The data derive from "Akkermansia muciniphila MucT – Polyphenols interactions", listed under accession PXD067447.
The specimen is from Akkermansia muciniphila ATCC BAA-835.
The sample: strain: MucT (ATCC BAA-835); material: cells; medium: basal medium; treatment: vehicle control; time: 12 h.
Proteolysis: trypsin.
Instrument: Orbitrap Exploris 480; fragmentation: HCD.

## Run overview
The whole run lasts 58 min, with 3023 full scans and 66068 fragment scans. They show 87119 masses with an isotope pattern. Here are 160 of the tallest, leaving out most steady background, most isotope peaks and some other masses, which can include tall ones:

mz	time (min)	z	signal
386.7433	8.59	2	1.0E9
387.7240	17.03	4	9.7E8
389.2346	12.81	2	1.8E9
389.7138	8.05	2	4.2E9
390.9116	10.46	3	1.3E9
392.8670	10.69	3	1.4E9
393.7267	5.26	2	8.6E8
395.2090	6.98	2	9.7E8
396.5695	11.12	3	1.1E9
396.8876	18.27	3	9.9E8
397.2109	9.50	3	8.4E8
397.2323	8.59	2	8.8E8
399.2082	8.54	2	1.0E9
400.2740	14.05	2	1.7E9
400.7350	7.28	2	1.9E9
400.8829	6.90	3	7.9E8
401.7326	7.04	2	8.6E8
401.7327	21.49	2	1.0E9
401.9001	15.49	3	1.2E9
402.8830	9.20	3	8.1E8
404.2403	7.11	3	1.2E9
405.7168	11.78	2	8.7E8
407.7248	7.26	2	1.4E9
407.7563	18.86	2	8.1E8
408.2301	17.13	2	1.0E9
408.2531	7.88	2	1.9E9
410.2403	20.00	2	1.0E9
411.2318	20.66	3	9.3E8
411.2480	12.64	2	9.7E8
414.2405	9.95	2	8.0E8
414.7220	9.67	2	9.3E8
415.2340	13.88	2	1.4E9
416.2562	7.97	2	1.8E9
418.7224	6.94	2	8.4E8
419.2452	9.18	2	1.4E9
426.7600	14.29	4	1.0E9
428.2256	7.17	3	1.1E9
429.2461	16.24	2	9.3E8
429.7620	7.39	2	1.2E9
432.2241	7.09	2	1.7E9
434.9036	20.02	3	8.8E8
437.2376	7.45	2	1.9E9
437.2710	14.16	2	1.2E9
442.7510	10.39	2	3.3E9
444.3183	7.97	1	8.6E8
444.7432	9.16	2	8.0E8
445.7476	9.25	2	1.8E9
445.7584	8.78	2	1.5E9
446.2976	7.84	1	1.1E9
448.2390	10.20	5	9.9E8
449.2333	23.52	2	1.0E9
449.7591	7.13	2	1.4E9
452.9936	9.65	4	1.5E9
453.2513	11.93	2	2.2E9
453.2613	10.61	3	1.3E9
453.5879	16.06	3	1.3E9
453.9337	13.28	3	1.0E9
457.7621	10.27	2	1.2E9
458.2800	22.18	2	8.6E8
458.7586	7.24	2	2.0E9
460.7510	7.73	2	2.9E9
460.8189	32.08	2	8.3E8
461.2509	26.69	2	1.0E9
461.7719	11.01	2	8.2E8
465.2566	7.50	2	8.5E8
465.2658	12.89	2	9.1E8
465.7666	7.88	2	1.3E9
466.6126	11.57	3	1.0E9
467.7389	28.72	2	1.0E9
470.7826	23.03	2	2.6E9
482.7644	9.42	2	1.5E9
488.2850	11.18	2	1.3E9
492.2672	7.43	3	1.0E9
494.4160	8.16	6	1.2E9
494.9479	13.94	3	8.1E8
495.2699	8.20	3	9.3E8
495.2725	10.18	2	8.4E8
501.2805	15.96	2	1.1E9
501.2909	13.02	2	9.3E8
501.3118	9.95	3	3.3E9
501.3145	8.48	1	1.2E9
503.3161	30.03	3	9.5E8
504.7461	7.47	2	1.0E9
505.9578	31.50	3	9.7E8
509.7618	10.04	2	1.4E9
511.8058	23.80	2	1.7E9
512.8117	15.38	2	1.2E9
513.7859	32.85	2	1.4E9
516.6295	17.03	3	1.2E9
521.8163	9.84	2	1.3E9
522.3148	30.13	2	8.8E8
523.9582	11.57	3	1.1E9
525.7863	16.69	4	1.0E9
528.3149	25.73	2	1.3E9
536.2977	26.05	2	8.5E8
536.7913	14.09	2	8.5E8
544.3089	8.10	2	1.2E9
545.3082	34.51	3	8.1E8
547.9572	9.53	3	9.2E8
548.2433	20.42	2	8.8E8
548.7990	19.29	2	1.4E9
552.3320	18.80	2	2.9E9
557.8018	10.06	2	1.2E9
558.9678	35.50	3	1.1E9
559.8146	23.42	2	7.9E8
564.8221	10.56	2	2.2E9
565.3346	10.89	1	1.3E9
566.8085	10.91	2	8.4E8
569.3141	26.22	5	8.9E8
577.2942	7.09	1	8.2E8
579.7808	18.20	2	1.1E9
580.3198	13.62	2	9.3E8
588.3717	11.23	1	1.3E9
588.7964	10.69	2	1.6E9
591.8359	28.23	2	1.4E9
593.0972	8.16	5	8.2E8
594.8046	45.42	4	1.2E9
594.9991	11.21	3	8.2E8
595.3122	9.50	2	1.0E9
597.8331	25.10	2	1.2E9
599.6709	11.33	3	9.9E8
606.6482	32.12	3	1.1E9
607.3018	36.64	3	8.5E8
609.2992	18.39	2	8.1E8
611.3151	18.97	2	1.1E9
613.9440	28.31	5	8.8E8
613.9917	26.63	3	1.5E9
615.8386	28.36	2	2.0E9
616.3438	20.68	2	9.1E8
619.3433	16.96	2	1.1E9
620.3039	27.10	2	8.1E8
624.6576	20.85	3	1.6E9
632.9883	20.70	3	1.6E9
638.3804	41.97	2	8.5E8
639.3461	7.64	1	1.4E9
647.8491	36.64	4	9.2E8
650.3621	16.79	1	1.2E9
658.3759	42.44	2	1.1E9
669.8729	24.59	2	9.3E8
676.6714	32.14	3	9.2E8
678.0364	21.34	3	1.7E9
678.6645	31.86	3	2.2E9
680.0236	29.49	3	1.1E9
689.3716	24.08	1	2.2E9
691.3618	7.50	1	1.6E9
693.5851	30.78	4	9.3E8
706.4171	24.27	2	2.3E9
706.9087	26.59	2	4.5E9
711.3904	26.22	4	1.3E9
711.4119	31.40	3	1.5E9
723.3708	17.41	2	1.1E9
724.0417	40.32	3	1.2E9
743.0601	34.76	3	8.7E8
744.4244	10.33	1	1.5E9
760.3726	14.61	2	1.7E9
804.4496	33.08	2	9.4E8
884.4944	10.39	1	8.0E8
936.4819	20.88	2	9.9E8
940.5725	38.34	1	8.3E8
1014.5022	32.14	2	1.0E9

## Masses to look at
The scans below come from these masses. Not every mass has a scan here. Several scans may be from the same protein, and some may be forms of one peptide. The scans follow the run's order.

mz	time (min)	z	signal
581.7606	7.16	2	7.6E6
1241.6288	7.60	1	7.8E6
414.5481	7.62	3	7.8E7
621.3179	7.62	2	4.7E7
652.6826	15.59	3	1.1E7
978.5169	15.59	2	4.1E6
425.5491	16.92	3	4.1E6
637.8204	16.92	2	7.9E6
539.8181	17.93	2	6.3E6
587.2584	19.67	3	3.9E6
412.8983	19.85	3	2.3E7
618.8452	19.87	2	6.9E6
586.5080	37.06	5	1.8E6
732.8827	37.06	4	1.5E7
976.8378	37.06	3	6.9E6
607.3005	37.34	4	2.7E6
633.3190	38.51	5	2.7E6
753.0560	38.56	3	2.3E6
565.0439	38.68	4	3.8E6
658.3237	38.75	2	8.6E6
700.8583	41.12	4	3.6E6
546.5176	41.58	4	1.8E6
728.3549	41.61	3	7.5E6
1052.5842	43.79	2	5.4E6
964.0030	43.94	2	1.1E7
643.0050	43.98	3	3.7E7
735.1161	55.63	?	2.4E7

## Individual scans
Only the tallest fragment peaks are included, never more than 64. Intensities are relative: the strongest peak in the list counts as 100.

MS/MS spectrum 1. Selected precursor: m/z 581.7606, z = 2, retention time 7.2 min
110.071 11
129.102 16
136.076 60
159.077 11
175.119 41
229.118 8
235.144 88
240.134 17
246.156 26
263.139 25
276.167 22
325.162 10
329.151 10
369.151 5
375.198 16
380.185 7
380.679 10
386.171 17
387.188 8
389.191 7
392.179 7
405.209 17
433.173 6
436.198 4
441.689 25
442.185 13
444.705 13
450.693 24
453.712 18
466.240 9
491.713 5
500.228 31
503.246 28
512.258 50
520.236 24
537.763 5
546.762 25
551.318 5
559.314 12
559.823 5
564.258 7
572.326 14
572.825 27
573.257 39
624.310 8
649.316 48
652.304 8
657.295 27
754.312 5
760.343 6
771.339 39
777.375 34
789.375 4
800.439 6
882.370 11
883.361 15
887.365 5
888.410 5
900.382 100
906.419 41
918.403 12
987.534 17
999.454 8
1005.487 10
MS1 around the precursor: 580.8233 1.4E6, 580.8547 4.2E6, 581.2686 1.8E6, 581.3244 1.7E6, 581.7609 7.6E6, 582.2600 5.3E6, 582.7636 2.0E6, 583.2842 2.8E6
Peptide: YVENHDETR [very high, 99%]
Peak annotations: 175.119 y1, 276.167 y2, 405.209 y3, 520.236 y4, 657.295 y5, 329.151 y5++, 771.339 y6, 386.171 y6++, 900.382 y7, 450.693 y7++, 999.454 y8, 500.228 y8++, 263.139 b2, 392.179 b3, 754.312 y6-NH3, 882.370 y7-H2O, 883.361 y7-NH3, 441.689 y7-H2O++, 442.185 y7-NH3++, 491.713 y8-NH3++, 235.144 a2, 229.118 internal VE, 110.071 Imm-H, 136.076 Imm-Y

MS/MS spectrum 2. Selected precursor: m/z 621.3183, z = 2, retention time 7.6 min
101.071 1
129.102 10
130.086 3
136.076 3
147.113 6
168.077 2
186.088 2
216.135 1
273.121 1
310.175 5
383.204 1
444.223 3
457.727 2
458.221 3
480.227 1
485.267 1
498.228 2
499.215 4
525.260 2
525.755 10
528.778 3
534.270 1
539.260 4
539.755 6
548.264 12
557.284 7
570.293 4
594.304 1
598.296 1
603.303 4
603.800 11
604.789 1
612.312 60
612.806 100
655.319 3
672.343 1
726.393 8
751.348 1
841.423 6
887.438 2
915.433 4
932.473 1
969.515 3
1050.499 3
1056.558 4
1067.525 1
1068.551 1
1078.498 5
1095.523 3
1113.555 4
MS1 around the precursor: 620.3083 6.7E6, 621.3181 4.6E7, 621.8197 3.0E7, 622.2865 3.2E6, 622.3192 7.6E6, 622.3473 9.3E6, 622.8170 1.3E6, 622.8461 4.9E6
Peptide: QGSKDRPYYK [very high, 99%]
Peak annotations: 147.113 y1, 310.175 y2, 570.293 y4, 726.393 y5, 841.423 y6, 969.515 y7, 485.267 y7++, 1056.558 y8, 528.778 y8++, 1113.555 y9, 557.284 y9++, 186.088 b2, 273.121 b3, 672.343 b6, 1095.523 b9, 548.264 b9++, 129.102 y1-H2O, 130.086 y1-NH3, 168.077 b2-H2O, 383.204 b4-H2O, 498.228 b5-H2O, 499.215 b5-NH3, 655.319 b6-NH3, 915.433 b8-NH3, 457.727 b8-H2O++, 458.221 b8-NH3++, 1078.498 b9-NH3, 539.260 b9-H2O++, 539.755 b9-NH3++, 101.071 a1, 1067.525 a9, 612.312 precursor-H2O++, 612.806 precursor-NH3++, 216.135 internal SK, 136.076 Imm-Y

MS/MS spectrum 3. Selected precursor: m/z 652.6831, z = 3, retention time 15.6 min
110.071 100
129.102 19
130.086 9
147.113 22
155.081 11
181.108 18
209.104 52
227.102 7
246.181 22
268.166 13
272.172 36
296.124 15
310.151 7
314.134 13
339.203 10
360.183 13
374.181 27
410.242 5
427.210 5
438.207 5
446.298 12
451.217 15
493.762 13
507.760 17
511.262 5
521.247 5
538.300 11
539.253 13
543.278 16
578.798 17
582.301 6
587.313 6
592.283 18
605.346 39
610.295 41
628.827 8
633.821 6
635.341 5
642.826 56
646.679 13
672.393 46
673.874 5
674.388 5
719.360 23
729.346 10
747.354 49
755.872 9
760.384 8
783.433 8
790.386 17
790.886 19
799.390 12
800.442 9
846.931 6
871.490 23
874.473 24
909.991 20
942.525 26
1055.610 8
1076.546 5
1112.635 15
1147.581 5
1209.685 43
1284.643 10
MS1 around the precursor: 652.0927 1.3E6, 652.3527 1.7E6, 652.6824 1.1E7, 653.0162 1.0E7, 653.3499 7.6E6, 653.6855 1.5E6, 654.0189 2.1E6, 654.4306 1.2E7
Peptide: HATQTAHPGLAAQPESIVK [very high, 99%]
Peak annotations: 147.113 y1, 246.181 y2, 446.298 y4, 672.393 y6, 871.490 y8, 942.525 y9, 1055.610 y10, 1112.635 y11, 1209.685 y12, 605.346 y12++, 673.874 y13++, 874.473 y17++, 909.991 y18++, 209.104 b2, 310.151 b3, 438.207 b4, 539.253 b5, 610.295 b6, 747.354 b7, 374.181 b7++, 451.217 b9++, 507.760 b10++, 543.278 b11++, 578.798 b12++, 1284.643 b13, 642.826 b13++, 755.872 b15++, 799.390 b16++, 129.102 y1-H2O, 130.086 y1-NH3, 521.247 b5-H2O, 592.283 b6-H2O, 729.346 b7-H2O, 633.821 b13-H2O++, 790.386 b16-H2O++, 846.931 b17-H2O++, 181.108 a2, 511.262 a5, 582.301 a6, 719.360 a7, 646.679 precursor-H2O+++, 155.081 internal PG, 227.102 internal PE, 268.166 internal PGL, 296.124 internal PES-H2O, 314.134 internal PES, 339.203 internal PGLA, 410.242 internal PGLAA, 538.300 internal PGLAAQ, 110.071 Imm-H, 790.886 b16-H2O++ isotope

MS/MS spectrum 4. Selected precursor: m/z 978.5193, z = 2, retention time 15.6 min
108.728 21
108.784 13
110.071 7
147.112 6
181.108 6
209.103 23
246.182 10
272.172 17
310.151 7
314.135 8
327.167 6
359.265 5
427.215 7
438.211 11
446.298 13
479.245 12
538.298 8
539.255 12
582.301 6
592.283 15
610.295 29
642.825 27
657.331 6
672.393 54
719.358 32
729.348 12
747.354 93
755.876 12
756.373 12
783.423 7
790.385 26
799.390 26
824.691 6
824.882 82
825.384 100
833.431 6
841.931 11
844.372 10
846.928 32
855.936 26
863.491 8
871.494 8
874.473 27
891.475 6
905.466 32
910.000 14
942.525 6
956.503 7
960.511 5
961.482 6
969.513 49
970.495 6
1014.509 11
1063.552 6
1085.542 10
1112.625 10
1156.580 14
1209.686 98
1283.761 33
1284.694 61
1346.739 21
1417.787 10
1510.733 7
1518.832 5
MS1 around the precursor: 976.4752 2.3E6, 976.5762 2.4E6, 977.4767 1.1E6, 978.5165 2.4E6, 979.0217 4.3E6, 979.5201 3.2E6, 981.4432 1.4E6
Same neutral mass as scan 3, at another charge and at about the same time. The peaks in common include scan 3's y4, y6, y8, y9, y11, y12, y17++ and y18++.
Peptide: HATQTAHPGLAAQPESIVK [very high, 99%]
Peak annotations: 147.112 y1, 246.182 y2, 359.265 y3, 446.298 y4, 672.393 y6, 871.494 y8, 942.525 y9, 1112.625 y11, 1209.686 y12, 1346.739 y13, 1417.787 y14, 1518.832 y15, 874.473 y17++, 910.000 y18++, 209.103 b2, 310.151 b3, 438.211 b4, 539.255 b5, 610.295 b6, 747.354 b7, 1014.509 b10, 1085.542 b11, 1156.580 b12, 642.825 b13++, 1510.733 b15, 755.876 b15++, 799.390 b16++, 855.936 b17++, 905.466 b18++, 783.423 y7-NH3, 592.283 b6-H2O, 729.348 b7-H2O, 790.385 b16-H2O++, 846.928 b17-H2O++, 181.108 a2, 582.301 a6, 719.358 a7, 969.513 precursor-H2O++, 314.135 internal PES, 538.298 internal PGLAAQ, 110.071 Imm-H, 756.373 b15++ isotope

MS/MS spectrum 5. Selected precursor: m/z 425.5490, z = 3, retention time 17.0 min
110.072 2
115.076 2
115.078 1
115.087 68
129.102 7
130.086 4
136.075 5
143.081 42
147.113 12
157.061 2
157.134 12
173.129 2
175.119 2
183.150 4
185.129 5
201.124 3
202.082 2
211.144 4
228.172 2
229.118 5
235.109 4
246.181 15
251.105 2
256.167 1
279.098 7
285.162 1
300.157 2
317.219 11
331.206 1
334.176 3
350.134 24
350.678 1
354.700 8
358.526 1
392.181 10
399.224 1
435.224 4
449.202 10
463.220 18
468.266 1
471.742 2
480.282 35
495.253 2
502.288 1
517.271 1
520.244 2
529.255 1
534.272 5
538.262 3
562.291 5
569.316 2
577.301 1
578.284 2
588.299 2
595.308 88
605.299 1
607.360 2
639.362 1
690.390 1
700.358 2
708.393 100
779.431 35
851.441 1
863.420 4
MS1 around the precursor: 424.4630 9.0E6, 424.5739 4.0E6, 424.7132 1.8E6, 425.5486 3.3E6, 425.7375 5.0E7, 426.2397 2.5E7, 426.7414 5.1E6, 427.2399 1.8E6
Peptide: SNPIYMTHGVR [high, 90%]
Peak annotations: 175.119 y1, 331.206 y3, 468.266 y4, 569.316 y5, 285.162 y5++, 700.358 y6, 350.678 y6++, 863.420 y7, 358.526 y9+++, 202.082 b2, 110.072 Imm-H, 136.075 Imm-Y
Probably co-isolated: AAIDYAVK/2 at m/z 425.74, with 143.081 b2, 147.113 y1, 246.181 y2, 256.167 b3, 317.219 y3, 480.282 y4, 595.308 y5, 708.393 y6, 779.431 y7

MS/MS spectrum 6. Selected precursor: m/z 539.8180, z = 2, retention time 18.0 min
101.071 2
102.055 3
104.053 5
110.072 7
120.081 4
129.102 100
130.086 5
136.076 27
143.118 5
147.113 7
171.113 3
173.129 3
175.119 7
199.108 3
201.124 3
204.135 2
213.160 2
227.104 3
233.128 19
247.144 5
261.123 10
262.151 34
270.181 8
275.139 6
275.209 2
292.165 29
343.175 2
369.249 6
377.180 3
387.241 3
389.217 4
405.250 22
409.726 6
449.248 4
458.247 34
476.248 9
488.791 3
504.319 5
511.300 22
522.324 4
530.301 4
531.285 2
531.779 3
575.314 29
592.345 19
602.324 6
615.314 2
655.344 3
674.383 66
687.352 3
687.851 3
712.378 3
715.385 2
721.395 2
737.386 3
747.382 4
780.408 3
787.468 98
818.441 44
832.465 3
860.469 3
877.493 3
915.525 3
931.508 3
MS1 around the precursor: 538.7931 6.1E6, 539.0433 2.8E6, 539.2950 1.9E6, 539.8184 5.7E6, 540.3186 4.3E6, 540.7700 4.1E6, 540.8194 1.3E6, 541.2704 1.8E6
Peptide: YKIVVVDSR [very high, 99%]
Peak annotations: 175.119 y1, 262.151 y2, 377.180 y3, 476.248 y4, 575.314 y5, 674.383 y6, 787.468 y7, 292.165 b2, 405.250 b3, 504.319 b4, 275.139 b2-NH3, 387.241 b3-H2O, 213.160 internal IV, 136.076 Imm-Y

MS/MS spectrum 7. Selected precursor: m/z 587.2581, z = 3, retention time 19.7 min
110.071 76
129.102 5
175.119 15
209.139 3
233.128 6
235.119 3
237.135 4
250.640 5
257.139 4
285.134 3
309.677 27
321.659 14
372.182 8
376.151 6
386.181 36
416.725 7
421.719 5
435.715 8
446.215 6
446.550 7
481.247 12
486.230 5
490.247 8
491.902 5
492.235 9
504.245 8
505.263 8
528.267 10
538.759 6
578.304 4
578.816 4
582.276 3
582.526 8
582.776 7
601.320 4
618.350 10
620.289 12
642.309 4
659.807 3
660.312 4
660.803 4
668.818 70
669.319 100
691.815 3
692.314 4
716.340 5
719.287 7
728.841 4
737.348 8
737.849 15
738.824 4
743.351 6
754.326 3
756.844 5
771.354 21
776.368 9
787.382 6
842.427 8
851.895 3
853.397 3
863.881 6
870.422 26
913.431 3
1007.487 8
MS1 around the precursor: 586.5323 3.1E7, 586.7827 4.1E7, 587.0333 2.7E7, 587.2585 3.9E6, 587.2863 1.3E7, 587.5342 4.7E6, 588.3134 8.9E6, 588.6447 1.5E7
Peptide: HFSNMETHGVDWGSR [high, 90%]
Peak annotations: 175.119 y1, 776.368 y7, 913.431 y8, 285.134 b2, 257.139 a2, 110.071 Imm-H
Probably co-isolated: RFSHNEVHPYDEVDWTRR/4 at m/z 586.53, with 528.267 b4, 618.350 y4, 642.309 b5, 771.354 b6, 870.422 b7, 1007.487 b8

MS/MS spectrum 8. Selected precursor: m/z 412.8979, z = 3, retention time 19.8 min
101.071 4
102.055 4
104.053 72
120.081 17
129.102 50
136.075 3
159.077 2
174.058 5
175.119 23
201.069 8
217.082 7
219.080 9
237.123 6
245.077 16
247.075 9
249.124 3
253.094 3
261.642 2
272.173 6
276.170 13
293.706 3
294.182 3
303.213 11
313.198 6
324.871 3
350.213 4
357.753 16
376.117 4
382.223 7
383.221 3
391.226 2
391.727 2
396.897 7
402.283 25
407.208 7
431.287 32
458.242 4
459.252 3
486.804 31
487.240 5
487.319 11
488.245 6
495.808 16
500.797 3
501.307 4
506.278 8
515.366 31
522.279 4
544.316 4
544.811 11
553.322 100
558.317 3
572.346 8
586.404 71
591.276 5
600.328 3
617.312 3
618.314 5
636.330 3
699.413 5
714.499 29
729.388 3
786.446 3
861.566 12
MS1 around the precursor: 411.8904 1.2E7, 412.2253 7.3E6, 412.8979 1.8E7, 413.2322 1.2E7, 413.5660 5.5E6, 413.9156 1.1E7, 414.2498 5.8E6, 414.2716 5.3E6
Peptide: MDEFKALVKR [very high, 99%]
Peak annotations: 175.119 y1, 303.213 y2, 402.283 y3, 515.366 y4, 586.404 y5, 293.706 y5++, 714.499 y6, 357.753 y6++, 861.566 y7, 431.287 y7++, 495.808 y8++, 553.322 y9++, 247.075 b2, 376.117 b3, 486.804 y8-H2O++, 544.316 y9-H2O++, 544.811 y9-NH3++, 219.080 a2, 217.082 internal DE-CO, 245.077 internal DE, 276.170 internal FK, 102.055 Imm-E, 104.053 Imm-M, 120.081 Imm-F

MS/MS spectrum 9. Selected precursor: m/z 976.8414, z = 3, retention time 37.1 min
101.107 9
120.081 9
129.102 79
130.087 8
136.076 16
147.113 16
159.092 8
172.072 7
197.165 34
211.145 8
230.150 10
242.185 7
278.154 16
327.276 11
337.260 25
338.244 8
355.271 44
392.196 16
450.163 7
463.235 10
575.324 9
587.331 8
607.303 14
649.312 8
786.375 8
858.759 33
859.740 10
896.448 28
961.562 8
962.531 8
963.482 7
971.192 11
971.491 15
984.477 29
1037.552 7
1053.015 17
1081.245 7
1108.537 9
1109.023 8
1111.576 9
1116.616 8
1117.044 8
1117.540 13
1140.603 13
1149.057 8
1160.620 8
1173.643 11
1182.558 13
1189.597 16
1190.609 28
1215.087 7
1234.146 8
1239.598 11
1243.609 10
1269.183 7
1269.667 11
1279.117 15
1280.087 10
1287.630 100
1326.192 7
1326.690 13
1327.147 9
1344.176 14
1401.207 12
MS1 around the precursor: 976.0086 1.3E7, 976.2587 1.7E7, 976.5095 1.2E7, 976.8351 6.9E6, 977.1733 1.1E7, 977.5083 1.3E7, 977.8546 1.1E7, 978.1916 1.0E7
Peptide: KLLPLMQHPALDRGDFYGLNWANMK [very high, 99%]
Peak annotations: 147.113 y1, 278.154 y2, 392.196 y3, 463.235 y4, 649.312 y5, 1243.609 y10, 786.375 y13++, 984.477 y17++, 1053.015 y18++, 1117.044 y19++, 1182.558 y20++, 1287.630 y22++, 1344.176 y23++, 896.448 y23+++, 242.185 b2, 355.271 b3, 961.562 b8, 1140.603 b20++, 1269.183 b22++, 1326.192 b23++, 129.102 y1-H2O, 130.087 y1-NH3, 1108.537 y19-NH3++, 1279.117 y22-NH3++, 337.260 b3-H2O, 338.244 b3-NH3, 101.107 a1, 327.276 a3, 211.145 internal LP, 607.303 internal PLMQH, 120.081 Imm-F, 136.076 Imm-Y, 159.092 Imm-W, 1117.540 y19++ isotope, 1326.690 b23++ isotope

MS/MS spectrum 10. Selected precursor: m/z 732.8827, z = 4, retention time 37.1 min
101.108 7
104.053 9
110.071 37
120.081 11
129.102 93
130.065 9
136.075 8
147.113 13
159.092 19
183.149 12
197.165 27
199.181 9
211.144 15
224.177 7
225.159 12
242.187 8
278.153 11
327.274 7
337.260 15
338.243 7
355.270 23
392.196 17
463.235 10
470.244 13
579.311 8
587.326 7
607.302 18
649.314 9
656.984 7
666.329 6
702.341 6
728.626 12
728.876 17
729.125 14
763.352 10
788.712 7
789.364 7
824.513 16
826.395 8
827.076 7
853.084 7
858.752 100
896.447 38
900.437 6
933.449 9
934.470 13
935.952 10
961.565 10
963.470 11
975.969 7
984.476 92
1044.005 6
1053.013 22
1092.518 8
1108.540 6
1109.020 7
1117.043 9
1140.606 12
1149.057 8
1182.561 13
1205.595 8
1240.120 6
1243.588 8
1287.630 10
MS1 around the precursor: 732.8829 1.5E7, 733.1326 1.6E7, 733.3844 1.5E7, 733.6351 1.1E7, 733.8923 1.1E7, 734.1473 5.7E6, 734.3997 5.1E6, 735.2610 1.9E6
Same neutral mass as scan 9, at another charge and at about the same time. Shared peaks include scan 9's y5, y10, y17++, y18++, y19++, y20++, y22++ and y23+++.
Peptide: KLLPLMQHPALDRGDFYGLNWANMK [very high, 99%]
Peak annotations: 147.113 y1, 278.153 y2, 392.196 y3, 463.235 y4, 649.314 y5, 763.352 y6, 933.449 y8, 1243.588 y10, 900.437 y15++, 935.952 y16++, 984.476 y17++, 1053.013 y18++, 702.341 y18+++, 1117.043 y19++, 1182.561 y20++, 788.712 y20+++, 826.395 y21+++, 1287.630 y22++, 858.752 y22+++, 896.447 y23+++, 242.187 b2, 355.270 b3, 824.513 b7, 961.565 b8, 1140.606 b20++, 129.102 y1-H2O, 975.969 y17-NH3++, 1044.005 y18-H2O++, 1108.540 y19-NH3++, 224.177 b2-H2O, 225.159 b2-NH3, 337.260 b3-H2O, 338.243 b3-NH3, 101.108 a1, 327.274 a3, 728.626 precursor-NH3++++, 183.149 internal LP-CO, 211.144 internal LP, 470.244 internal PLMQ, 607.302 internal PLMQH, 104.053 Imm-M, 110.071 Imm-H, 120.081 Imm-F, 136.075 Imm-Y, 159.092 Imm-W, 728.876 precursor-NH3++++ isotope, 729.125 precursor-NH3++++ 2nd isotope

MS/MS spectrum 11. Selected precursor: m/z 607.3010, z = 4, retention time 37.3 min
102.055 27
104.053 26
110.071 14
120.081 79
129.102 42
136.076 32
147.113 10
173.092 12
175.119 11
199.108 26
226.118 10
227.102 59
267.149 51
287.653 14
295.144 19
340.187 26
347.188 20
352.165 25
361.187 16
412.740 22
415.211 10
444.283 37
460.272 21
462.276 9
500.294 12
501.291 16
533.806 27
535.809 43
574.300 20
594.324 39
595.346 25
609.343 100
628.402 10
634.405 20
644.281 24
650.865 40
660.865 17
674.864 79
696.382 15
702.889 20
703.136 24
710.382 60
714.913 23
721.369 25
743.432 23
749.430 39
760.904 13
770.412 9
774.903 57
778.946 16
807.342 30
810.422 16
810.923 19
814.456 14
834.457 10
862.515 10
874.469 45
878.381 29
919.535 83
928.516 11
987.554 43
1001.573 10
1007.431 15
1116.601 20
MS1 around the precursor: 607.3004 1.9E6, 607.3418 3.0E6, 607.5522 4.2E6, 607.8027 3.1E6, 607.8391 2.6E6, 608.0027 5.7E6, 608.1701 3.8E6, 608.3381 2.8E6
Peptide: SRVRLPDVFFMAEAYNDHMK [very high, 99%]
Peak annotations: 147.113 y1, 415.211 y3, 644.281 y5, 807.342 y6, 878.381 y7, 1007.431 y8, 412.740 b7++, 462.276 b8++, 535.809 b9++, 609.343 b10++, 674.864 b11++, 710.382 b12++, 774.903 b13++, 810.422 b14++, 129.102 y1-H2O, 102.055 Imm-E, 104.053 Imm-M, 110.071 Imm-H, 120.081 Imm-F, 136.076 Imm-Y, 810.923 b14++ isotope

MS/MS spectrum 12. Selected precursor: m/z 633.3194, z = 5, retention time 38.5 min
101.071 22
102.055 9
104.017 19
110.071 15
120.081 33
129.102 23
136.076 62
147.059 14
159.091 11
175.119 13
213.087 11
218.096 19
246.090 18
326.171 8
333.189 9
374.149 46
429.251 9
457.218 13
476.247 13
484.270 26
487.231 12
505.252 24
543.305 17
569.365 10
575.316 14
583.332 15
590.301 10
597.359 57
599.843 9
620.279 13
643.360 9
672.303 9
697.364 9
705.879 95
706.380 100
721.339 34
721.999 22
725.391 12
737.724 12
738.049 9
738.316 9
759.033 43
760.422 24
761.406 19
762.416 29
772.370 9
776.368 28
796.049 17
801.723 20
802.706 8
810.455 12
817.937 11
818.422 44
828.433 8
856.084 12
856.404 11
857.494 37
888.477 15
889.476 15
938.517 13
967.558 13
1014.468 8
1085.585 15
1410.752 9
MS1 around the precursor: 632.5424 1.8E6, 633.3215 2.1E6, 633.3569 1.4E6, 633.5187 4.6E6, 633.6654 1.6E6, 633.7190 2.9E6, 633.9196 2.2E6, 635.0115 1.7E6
Peptide: MRPVIYQLFVRHFSNMETHGVDWGSR [very high, 99%]
Peak annotations: 175.119 y1, 505.252 y4, 620.279 y5, 776.368 y7, 457.218 y8++, 1014.468 y9, 738.316 y13++, 721.339 y18+++, 759.033 y19+++, 801.723 y20+++, 484.270 b4, 597.359 b5, 760.422 b6, 888.477 b7, 762.416 b12-NH3++, 101.071 Imm-Q, 102.055 Imm-E, 110.071 Imm-H, 120.081 Imm-F, 136.076 Imm-Y, 159.091 Imm-W, 889.476 b7 isotope

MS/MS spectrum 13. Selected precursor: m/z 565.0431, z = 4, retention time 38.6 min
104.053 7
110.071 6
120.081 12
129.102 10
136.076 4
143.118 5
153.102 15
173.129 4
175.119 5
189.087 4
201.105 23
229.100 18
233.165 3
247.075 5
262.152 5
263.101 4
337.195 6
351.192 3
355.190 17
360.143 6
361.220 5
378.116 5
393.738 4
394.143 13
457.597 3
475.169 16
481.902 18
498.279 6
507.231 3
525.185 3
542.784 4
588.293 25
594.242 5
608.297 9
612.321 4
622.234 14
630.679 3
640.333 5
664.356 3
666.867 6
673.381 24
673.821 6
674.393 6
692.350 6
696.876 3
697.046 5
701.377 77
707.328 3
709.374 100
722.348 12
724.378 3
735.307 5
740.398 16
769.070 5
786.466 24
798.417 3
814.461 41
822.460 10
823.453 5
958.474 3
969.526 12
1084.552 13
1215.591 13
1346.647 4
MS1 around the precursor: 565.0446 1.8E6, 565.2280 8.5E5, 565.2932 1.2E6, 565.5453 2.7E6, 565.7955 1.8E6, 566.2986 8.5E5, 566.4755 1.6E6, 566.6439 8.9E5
Peptide: C[Propionamide]RTVGLLPMMDFIPNHVSR [moderate, 70%]
Peak annotations: 175.119 y1, 262.152 y2, 361.220 y3, 498.279 y4, 612.321 y5, 709.374 y6, 355.190 y6++, 822.460 y7, 969.526 y8, 1084.552 y9, 542.784 y9++, 1215.591 y10, 608.297 y10++, 1346.647 y11, 673.821 y11++, 722.348 y12++, 481.902 y12+++, 588.293 b5, 701.377 b6, 351.192 b6++, 814.461 b7, 692.350 y6-NH3, 673.381 a6, 786.466 a7, 201.105 internal PM-CO, 229.100 internal PM, 247.075 internal MD, 263.101 internal DF, 360.143 internal PMM, 378.116 internal MMD, 394.143 internal MDF, 475.169 internal PMMD, 507.231 internal MDFI, 525.185 internal MMDF, 622.234 internal PMMDF, 104.053 Imm-M, 110.071 Imm-H, 120.081 Imm-F

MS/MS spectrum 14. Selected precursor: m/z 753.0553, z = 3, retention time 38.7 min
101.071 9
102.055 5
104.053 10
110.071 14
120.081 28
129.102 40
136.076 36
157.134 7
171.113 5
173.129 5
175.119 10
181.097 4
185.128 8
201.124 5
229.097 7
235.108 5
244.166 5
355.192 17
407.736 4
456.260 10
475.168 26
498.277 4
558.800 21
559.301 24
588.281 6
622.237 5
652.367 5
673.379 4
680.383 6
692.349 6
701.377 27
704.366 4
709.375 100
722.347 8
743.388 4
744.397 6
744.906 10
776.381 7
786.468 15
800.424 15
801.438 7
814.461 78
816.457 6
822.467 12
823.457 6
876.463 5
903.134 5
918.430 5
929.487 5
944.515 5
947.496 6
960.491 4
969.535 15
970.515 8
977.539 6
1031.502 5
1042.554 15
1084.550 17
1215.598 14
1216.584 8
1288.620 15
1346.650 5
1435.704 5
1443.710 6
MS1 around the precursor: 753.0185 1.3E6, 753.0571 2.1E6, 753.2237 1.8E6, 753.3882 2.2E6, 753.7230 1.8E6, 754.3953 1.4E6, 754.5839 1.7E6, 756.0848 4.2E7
Peptide: C[Propionamide]RTVGLLPMMDFIPNHVSR [moderate, 70%]
Peak annotations: 175.119 y1, 498.277 y4, 709.375 y6, 355.192 y6++, 822.467 y7, 969.535 y8, 1084.550 y9, 1215.598 y10, 1346.650 y11, 1443.710 y12, 722.347 y12++, 701.377 b6, 814.461 b7, 407.736 b7++, 456.260 b8++, 1042.554 b9, 1288.620 b11, 1435.704 b12, 692.349 y6-NH3, 673.379 a6, 786.468 a7, 171.113 internal GL, 173.129 internal TV-CO, 201.124 internal TV, 475.168 internal PMMD, 622.237 internal PMMDF, 104.053 Imm-M, 110.071 Imm-H, 120.081 Imm-F

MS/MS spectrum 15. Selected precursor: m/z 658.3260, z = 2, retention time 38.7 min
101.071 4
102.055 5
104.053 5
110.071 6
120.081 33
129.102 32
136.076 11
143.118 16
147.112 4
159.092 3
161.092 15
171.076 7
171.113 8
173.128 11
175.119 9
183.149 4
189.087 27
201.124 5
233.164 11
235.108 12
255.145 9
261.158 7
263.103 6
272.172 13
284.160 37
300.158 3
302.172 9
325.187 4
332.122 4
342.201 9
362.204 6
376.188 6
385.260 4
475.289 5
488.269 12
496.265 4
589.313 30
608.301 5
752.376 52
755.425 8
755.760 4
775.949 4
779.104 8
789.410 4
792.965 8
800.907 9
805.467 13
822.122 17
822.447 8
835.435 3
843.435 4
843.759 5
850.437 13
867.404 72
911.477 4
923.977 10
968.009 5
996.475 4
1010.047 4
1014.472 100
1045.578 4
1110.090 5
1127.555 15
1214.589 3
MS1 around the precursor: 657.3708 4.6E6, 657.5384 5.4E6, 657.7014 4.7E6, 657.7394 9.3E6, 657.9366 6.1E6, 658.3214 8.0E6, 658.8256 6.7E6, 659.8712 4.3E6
Peptide: TSIFDYTCLPR [very high, 99%]
Peak annotations: 175.119 y1, 272.172 y2, 385.260 y3, 488.269 y4, 589.313 y5, 752.376 y6, 867.404 y7, 1014.472 y8, 1127.555 y9, 1214.589 y10, 189.087 b2, 302.172 b3, 255.145 y2-NH3, 171.076 b2-H2O, 284.160 b3-H2O, 161.092 a2, 173.128 internal SI-CO, 201.124 internal SI, 233.164 internal IF-CO, 235.108 internal FD-CO, 261.158 internal IF, 263.103 internal FD, 376.188 internal IFD, 120.081 Imm-F, 136.076 Imm-Y

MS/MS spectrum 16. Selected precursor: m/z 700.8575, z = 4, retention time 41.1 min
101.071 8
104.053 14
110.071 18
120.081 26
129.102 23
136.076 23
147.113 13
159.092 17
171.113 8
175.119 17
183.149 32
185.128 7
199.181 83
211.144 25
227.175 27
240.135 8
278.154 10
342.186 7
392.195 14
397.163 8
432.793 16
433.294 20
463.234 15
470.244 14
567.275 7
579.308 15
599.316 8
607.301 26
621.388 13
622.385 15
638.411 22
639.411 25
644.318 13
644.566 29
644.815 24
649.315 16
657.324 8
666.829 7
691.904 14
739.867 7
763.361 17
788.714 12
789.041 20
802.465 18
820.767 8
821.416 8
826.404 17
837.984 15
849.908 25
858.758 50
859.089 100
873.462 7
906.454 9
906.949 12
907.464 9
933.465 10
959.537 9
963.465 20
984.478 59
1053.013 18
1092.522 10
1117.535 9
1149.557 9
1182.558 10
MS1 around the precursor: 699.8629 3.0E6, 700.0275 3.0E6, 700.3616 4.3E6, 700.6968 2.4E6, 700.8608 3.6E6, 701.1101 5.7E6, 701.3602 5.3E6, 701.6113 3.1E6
Relative to scan 10, the neutral mass is about 128.10 Da lighter. The peaks in common include scan 10's y6, y8, y17++, y18++, y20++, y20+++, y21+++ and y22+++. Moved by the same mass: that scan's b3 to 227.175 (b2 here).
Peptide: LLPLMQHPALDRGDFYGLNWANMK [very high, 99%]
Peak annotations: 147.113 y1, 278.154 y2, 392.195 y3, 463.234 y4, 649.315 y5, 763.361 y6, 933.465 y8, 984.478 y17++, 1053.013 y18++, 1182.558 y20++, 788.714 y20+++, 826.404 y21+++, 858.758 y22+++, 644.318 y22++++, 227.175 b2, 129.102 y1-H2O, 199.181 a2, 342.186 internal PLM, 470.244 internal PLMQ, 607.301 internal PLMQH, 101.071 Imm-Q, 104.053 Imm-M, 110.071 Imm-H, 120.081 Imm-F, 136.076 Imm-Y, 159.092 Imm-W, 644.566 y22++++ isotope, 644.815 y22++++ 2nd isotope, 859.089 y22+++ isotope

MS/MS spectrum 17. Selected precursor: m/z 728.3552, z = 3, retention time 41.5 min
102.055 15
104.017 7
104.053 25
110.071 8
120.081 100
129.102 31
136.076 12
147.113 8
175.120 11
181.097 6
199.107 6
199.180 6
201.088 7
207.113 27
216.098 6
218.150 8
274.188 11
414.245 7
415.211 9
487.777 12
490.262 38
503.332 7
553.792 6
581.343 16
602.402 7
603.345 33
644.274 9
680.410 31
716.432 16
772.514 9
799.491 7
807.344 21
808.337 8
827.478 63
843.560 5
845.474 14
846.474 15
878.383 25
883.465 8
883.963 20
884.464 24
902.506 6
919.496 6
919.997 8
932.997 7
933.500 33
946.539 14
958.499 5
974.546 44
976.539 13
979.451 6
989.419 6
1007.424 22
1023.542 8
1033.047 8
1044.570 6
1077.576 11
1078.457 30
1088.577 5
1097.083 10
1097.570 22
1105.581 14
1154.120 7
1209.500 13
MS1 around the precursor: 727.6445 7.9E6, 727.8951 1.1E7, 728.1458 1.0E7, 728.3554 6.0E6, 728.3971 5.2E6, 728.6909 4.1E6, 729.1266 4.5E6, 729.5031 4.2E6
Relative to scan 11, the neutral mass is about 243.13 Da lighter. Recurring here: that scan's y1, y3, y5, y6, y7 and y8. Moved by the same mass, divided by the ion's charge: scan 11's b9++ to 414.245 (b7++ here), b10++ to 487.777 (b8++ here).
Peptide: VRLPDVFFMAEAYNDHMK [very high, 99%]
Peak annotations: 147.113 y1, 415.211 y3, 644.274 y5, 807.344 y6, 878.383 y7, 1007.424 y8, 1078.457 y9, 1209.500 y10, 581.343 b5, 680.410 b6, 827.478 b7, 414.245 b7++, 974.546 b8, 487.777 b8++, 1105.581 b9, 129.102 y1-H2O, 989.419 y8-H2O, 120.081 b2-NH3++, 201.088 internal AE, 102.055 Imm-E, 104.053 Imm-M, 110.071 Imm-H, 136.076 Imm-Y
Probably co-isolated: KAKDAELSDFIYRVEVPTELISEVR/4 at m/z 727.64, with 175.120 y1, 274.188 y2, 490.262 y4, 603.345 y5, 716.432 y6, 845.474 y7

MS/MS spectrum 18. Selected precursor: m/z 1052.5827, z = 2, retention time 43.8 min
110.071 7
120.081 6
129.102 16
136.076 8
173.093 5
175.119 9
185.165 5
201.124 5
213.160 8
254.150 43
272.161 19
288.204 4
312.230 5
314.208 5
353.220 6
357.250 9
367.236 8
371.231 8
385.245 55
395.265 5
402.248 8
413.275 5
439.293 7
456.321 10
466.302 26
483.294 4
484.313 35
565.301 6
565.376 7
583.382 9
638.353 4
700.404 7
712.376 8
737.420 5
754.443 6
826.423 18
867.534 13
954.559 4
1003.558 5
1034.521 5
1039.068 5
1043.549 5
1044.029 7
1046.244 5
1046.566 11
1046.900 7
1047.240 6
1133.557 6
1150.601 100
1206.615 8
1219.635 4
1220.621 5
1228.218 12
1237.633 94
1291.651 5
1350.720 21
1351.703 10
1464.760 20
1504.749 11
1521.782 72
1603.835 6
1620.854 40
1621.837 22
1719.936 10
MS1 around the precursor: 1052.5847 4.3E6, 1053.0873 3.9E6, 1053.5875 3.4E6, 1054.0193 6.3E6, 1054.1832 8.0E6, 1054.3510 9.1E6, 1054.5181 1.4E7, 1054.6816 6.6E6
Peptide: ATVLVVGNLSPNINFYNLR [very high, 99%]
Peak annotations: 175.119 y1, 288.204 y2, 402.248 y3, 565.301 y4, 712.376 y5, 826.423 y6, 1150.601 y9, 1237.633 y10, 1350.720 y11, 1464.760 y12, 1521.782 y13, 1620.854 y14, 1719.936 y15, 173.093 b2, 272.161 b3, 385.245 b4, 484.313 b5, 583.382 b6, 754.443 b8, 867.534 b9, 954.559 b10, 1133.557 y9-NH3, 1219.635 y10-H2O, 1220.621 y10-NH3, 1504.749 y13-NH3, 1603.835 y14-NH3, 254.150 b3-H2O, 367.236 b4-H2O, 466.302 b5-H2O, 565.376 b6-H2O, 737.420 b8-NH3, 357.250 a4, 456.321 a5, 185.165 internal VL-CO, 201.124 internal TV, 213.160 internal VL, 312.230 internal VLV, 314.208 internal TVL, 413.275 internal TVLV, 120.081 Imm-F, 136.076 Imm-Y

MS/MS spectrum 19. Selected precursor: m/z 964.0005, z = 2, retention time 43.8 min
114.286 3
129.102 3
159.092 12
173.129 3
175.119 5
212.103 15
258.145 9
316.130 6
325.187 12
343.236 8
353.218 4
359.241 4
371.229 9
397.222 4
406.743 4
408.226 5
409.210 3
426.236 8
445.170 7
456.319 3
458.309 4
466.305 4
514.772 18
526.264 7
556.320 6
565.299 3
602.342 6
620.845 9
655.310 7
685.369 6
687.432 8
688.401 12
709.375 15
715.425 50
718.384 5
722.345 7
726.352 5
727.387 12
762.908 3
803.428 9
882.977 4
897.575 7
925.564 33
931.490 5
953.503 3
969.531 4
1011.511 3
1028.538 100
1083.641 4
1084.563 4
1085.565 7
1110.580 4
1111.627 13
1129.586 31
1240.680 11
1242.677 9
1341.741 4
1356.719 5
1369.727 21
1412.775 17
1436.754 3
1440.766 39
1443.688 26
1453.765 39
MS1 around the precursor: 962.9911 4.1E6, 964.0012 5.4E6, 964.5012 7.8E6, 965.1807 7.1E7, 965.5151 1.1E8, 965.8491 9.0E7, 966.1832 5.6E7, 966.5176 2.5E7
Peptide: TVGLLPMMDFIPNHVSR [high, 90%]
Peak annotations: 175.119 y1, 709.375 y6, 969.531 y8, 1084.563 y9, 1443.688 y12, 722.345 y12++, 258.145 b3, 371.229 b4, 353.218 b4-H2O, 466.305 b5-H2O, 173.129 a2, 343.236 a4

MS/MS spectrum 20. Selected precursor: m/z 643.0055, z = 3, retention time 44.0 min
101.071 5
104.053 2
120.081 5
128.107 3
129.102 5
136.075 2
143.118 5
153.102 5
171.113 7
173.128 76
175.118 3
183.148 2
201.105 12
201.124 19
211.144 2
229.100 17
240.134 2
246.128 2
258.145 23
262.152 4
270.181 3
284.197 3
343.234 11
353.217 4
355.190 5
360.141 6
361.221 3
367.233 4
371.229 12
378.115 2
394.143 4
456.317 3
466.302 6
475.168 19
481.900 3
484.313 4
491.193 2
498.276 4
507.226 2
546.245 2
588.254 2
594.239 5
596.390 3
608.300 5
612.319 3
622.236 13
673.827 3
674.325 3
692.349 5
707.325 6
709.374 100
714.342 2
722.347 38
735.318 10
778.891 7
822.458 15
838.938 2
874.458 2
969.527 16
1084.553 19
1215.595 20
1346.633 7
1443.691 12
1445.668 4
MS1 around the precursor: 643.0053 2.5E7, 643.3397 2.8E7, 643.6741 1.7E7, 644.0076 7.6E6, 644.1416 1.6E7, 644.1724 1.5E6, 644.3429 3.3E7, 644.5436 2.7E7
The same neutral mass as scan 19, in a different charge state and at about the same time. Recurring here: scan 19's b3, b4, y1, y6, y8, y9, y12 and y12++.
Peptide: TVGLLPMMDFIPNHVSR [very high, 99%]
Peak annotations: 175.118 y1, 262.152 y2, 361.221 y3, 498.276 y4, 612.319 y5, 709.374 y6, 355.190 y6++, 822.458 y7, 969.527 y8, 1084.553 y9, 1215.595 y10, 608.300 y10++, 1346.633 y11, 673.827 y11++, 1443.691 y12, 722.347 y12++, 778.891 y13++, 201.124 b2, 258.145 b3, 371.229 b4, 484.313 b5, 692.349 y6-NH3, 240.134 b3-H2O, 353.217 b4-H2O, 466.302 b5-H2O, 173.128 a2, 343.234 a4, 456.317 a5, 143.118 internal GL-CO, 171.113 internal GL, 183.148 internal LP-CO, 201.105 internal PM-CO, 211.144 internal LP, 229.100 internal PM, 270.181 internal VGL, 284.197 internal GLL, 360.141 internal PMM, 378.115 internal MMD, 394.143 internal MDF, 475.168 internal PMMD, 507.226 internal MDFI, 622.236 internal PMMDF, 735.318 internal PMMDFI, 104.053 Imm-M, 120.081 Imm-F, 674.325 y11++ isotope

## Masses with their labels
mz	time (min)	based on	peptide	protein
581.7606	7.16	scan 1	YVENHDETR	Glycosyl hydrolase family 13 catalytic domain-containing protein (A0AAX0WLH0)
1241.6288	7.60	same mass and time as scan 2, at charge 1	QGSKDRPYYK	rpsP
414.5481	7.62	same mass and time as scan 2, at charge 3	QGSKDRPYYK	rpsP
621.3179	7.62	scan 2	QGSKDRPYYK	rpsP
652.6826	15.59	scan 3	HATQTAHPGLAAQPESIVK	a variant or close relative of Glycosyl hydrolase family 13 catalytic domain-containing protein (A0AAX0WLH0)
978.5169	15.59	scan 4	HATQTAHPGLAAQPESIVK	a variant or close relative of Glycosyl hydrolase family 13 catalytic domain-containing protein (A0AAX0WLH0)
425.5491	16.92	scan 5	SNPIYMTHGVR	Glycosyl hydrolase family 13 catalytic domain-containing protein (A0AAX0WLH0)
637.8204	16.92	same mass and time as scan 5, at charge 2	SNPIYMTHGVR	Glycosyl hydrolase family 13 catalytic domain-containing protein (A0AAX0WLH0)
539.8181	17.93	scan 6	YKIVVVDSR	rpsP
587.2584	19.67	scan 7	HFSNMETHGVDWGSR	Glycosyl hydrolase family 13 catalytic domain-containing protein (A0AAX0WLH0)
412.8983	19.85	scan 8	MDEFKALVKR	Glycosyl hydrolase family 13 catalytic domain-containing protein (A0AAX0WLH0)
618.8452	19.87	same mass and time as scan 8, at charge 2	MDEFKALVKR	Glycosyl hydrolase family 13 catalytic domain-containing protein (A0AAX0WLH0)
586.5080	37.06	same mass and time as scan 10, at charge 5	KLLPLMQHPALDRGDFYGLNWANMK	Glycosyl hydrolase family 13 catalytic domain-containing protein (A0AAX0WLH0)
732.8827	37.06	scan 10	KLLPLMQHPALDRGDFYGLNWANMK	Glycosyl hydrolase family 13 catalytic domain-containing protein (A0AAX0WLH0)
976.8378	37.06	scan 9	KLLPLMQHPALDRGDFYGLNWANMK	Glycosyl hydrolase family 13 catalytic domain-containing protein (A0AAX0WLH0)
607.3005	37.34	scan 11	SRVRLPDVFFMAEAYNDHMK	Glycosyl hydrolase family 13 catalytic domain-containing protein (A0AAX0WLH0)
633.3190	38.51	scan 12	MRPVIYQLFVRHFSNMETHGVDWGSR	Glycosyl hydrolase family 13 catalytic domain-containing protein (A0AAX0WLH0)
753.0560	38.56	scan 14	C[Propionamide]RTVGLLPMMDFIPNHVSR (uncertain)	Glycosyl hydrolase family 13 catalytic domain-containing protein (A0AAX0WLH0), if the peptide is right
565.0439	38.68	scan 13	C[Propionamide]RTVGLLPMMDFIPNHVSR (uncertain)	Glycosyl hydrolase family 13 catalytic domain-containing protein (A0AAX0WLH0), if the peptide is right
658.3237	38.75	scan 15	TSIFDYTCLPR	Glycosyl hydrolase family 13 catalytic domain-containing protein (A0AAX0WLH0)
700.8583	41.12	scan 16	LLPLMQHPALDRGDFYGLNWANMK	Glycosyl hydrolase family 13 catalytic domain-containing protein (A0AAX0WLH0)
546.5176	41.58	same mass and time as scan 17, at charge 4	VRLPDVFFMAEAYNDHMK	Glycosyl hydrolase family 13 catalytic domain-containing protein (A0AAX0WLH0)
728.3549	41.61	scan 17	VRLPDVFFMAEAYNDHMK	Glycosyl hydrolase family 13 catalytic domain-containing protein (A0AAX0WLH0)
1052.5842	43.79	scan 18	ATVLVVGNLSPNINFYNLR	Glycosyl hydrolase family 13 catalytic domain-containing protein (A0AAX0WLH0)
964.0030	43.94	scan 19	TVGLLPMMDFIPNHVSR	Glycosyl hydrolase family 13 catalytic domain-containing protein (A0AAX0WLH0)
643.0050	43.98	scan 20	TVGLLPMMDFIPNHVSR	Glycosyl hydrolase family 13 catalytic domain-containing protein (A0AAX0WLH0)
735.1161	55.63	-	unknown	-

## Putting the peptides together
- Scans 1, 3, 4, 5, 7, 8, 9, 10, 11, 12, 15, 16, 17, 18, 19 and 20: 13 peptides of Glycosyl hydrolase family 13 catalytic domain-containing protein (CXT95_03585, A0AAX0WLH0) or of its close relatives. Scans 13 and 14 may belong here too.
- Scans 2 and 6: 2 peptides of Small ribosomal subunit protein bS16 (rpsP, B2UMG5). These scans cover residues 10-26 of its 80 residues.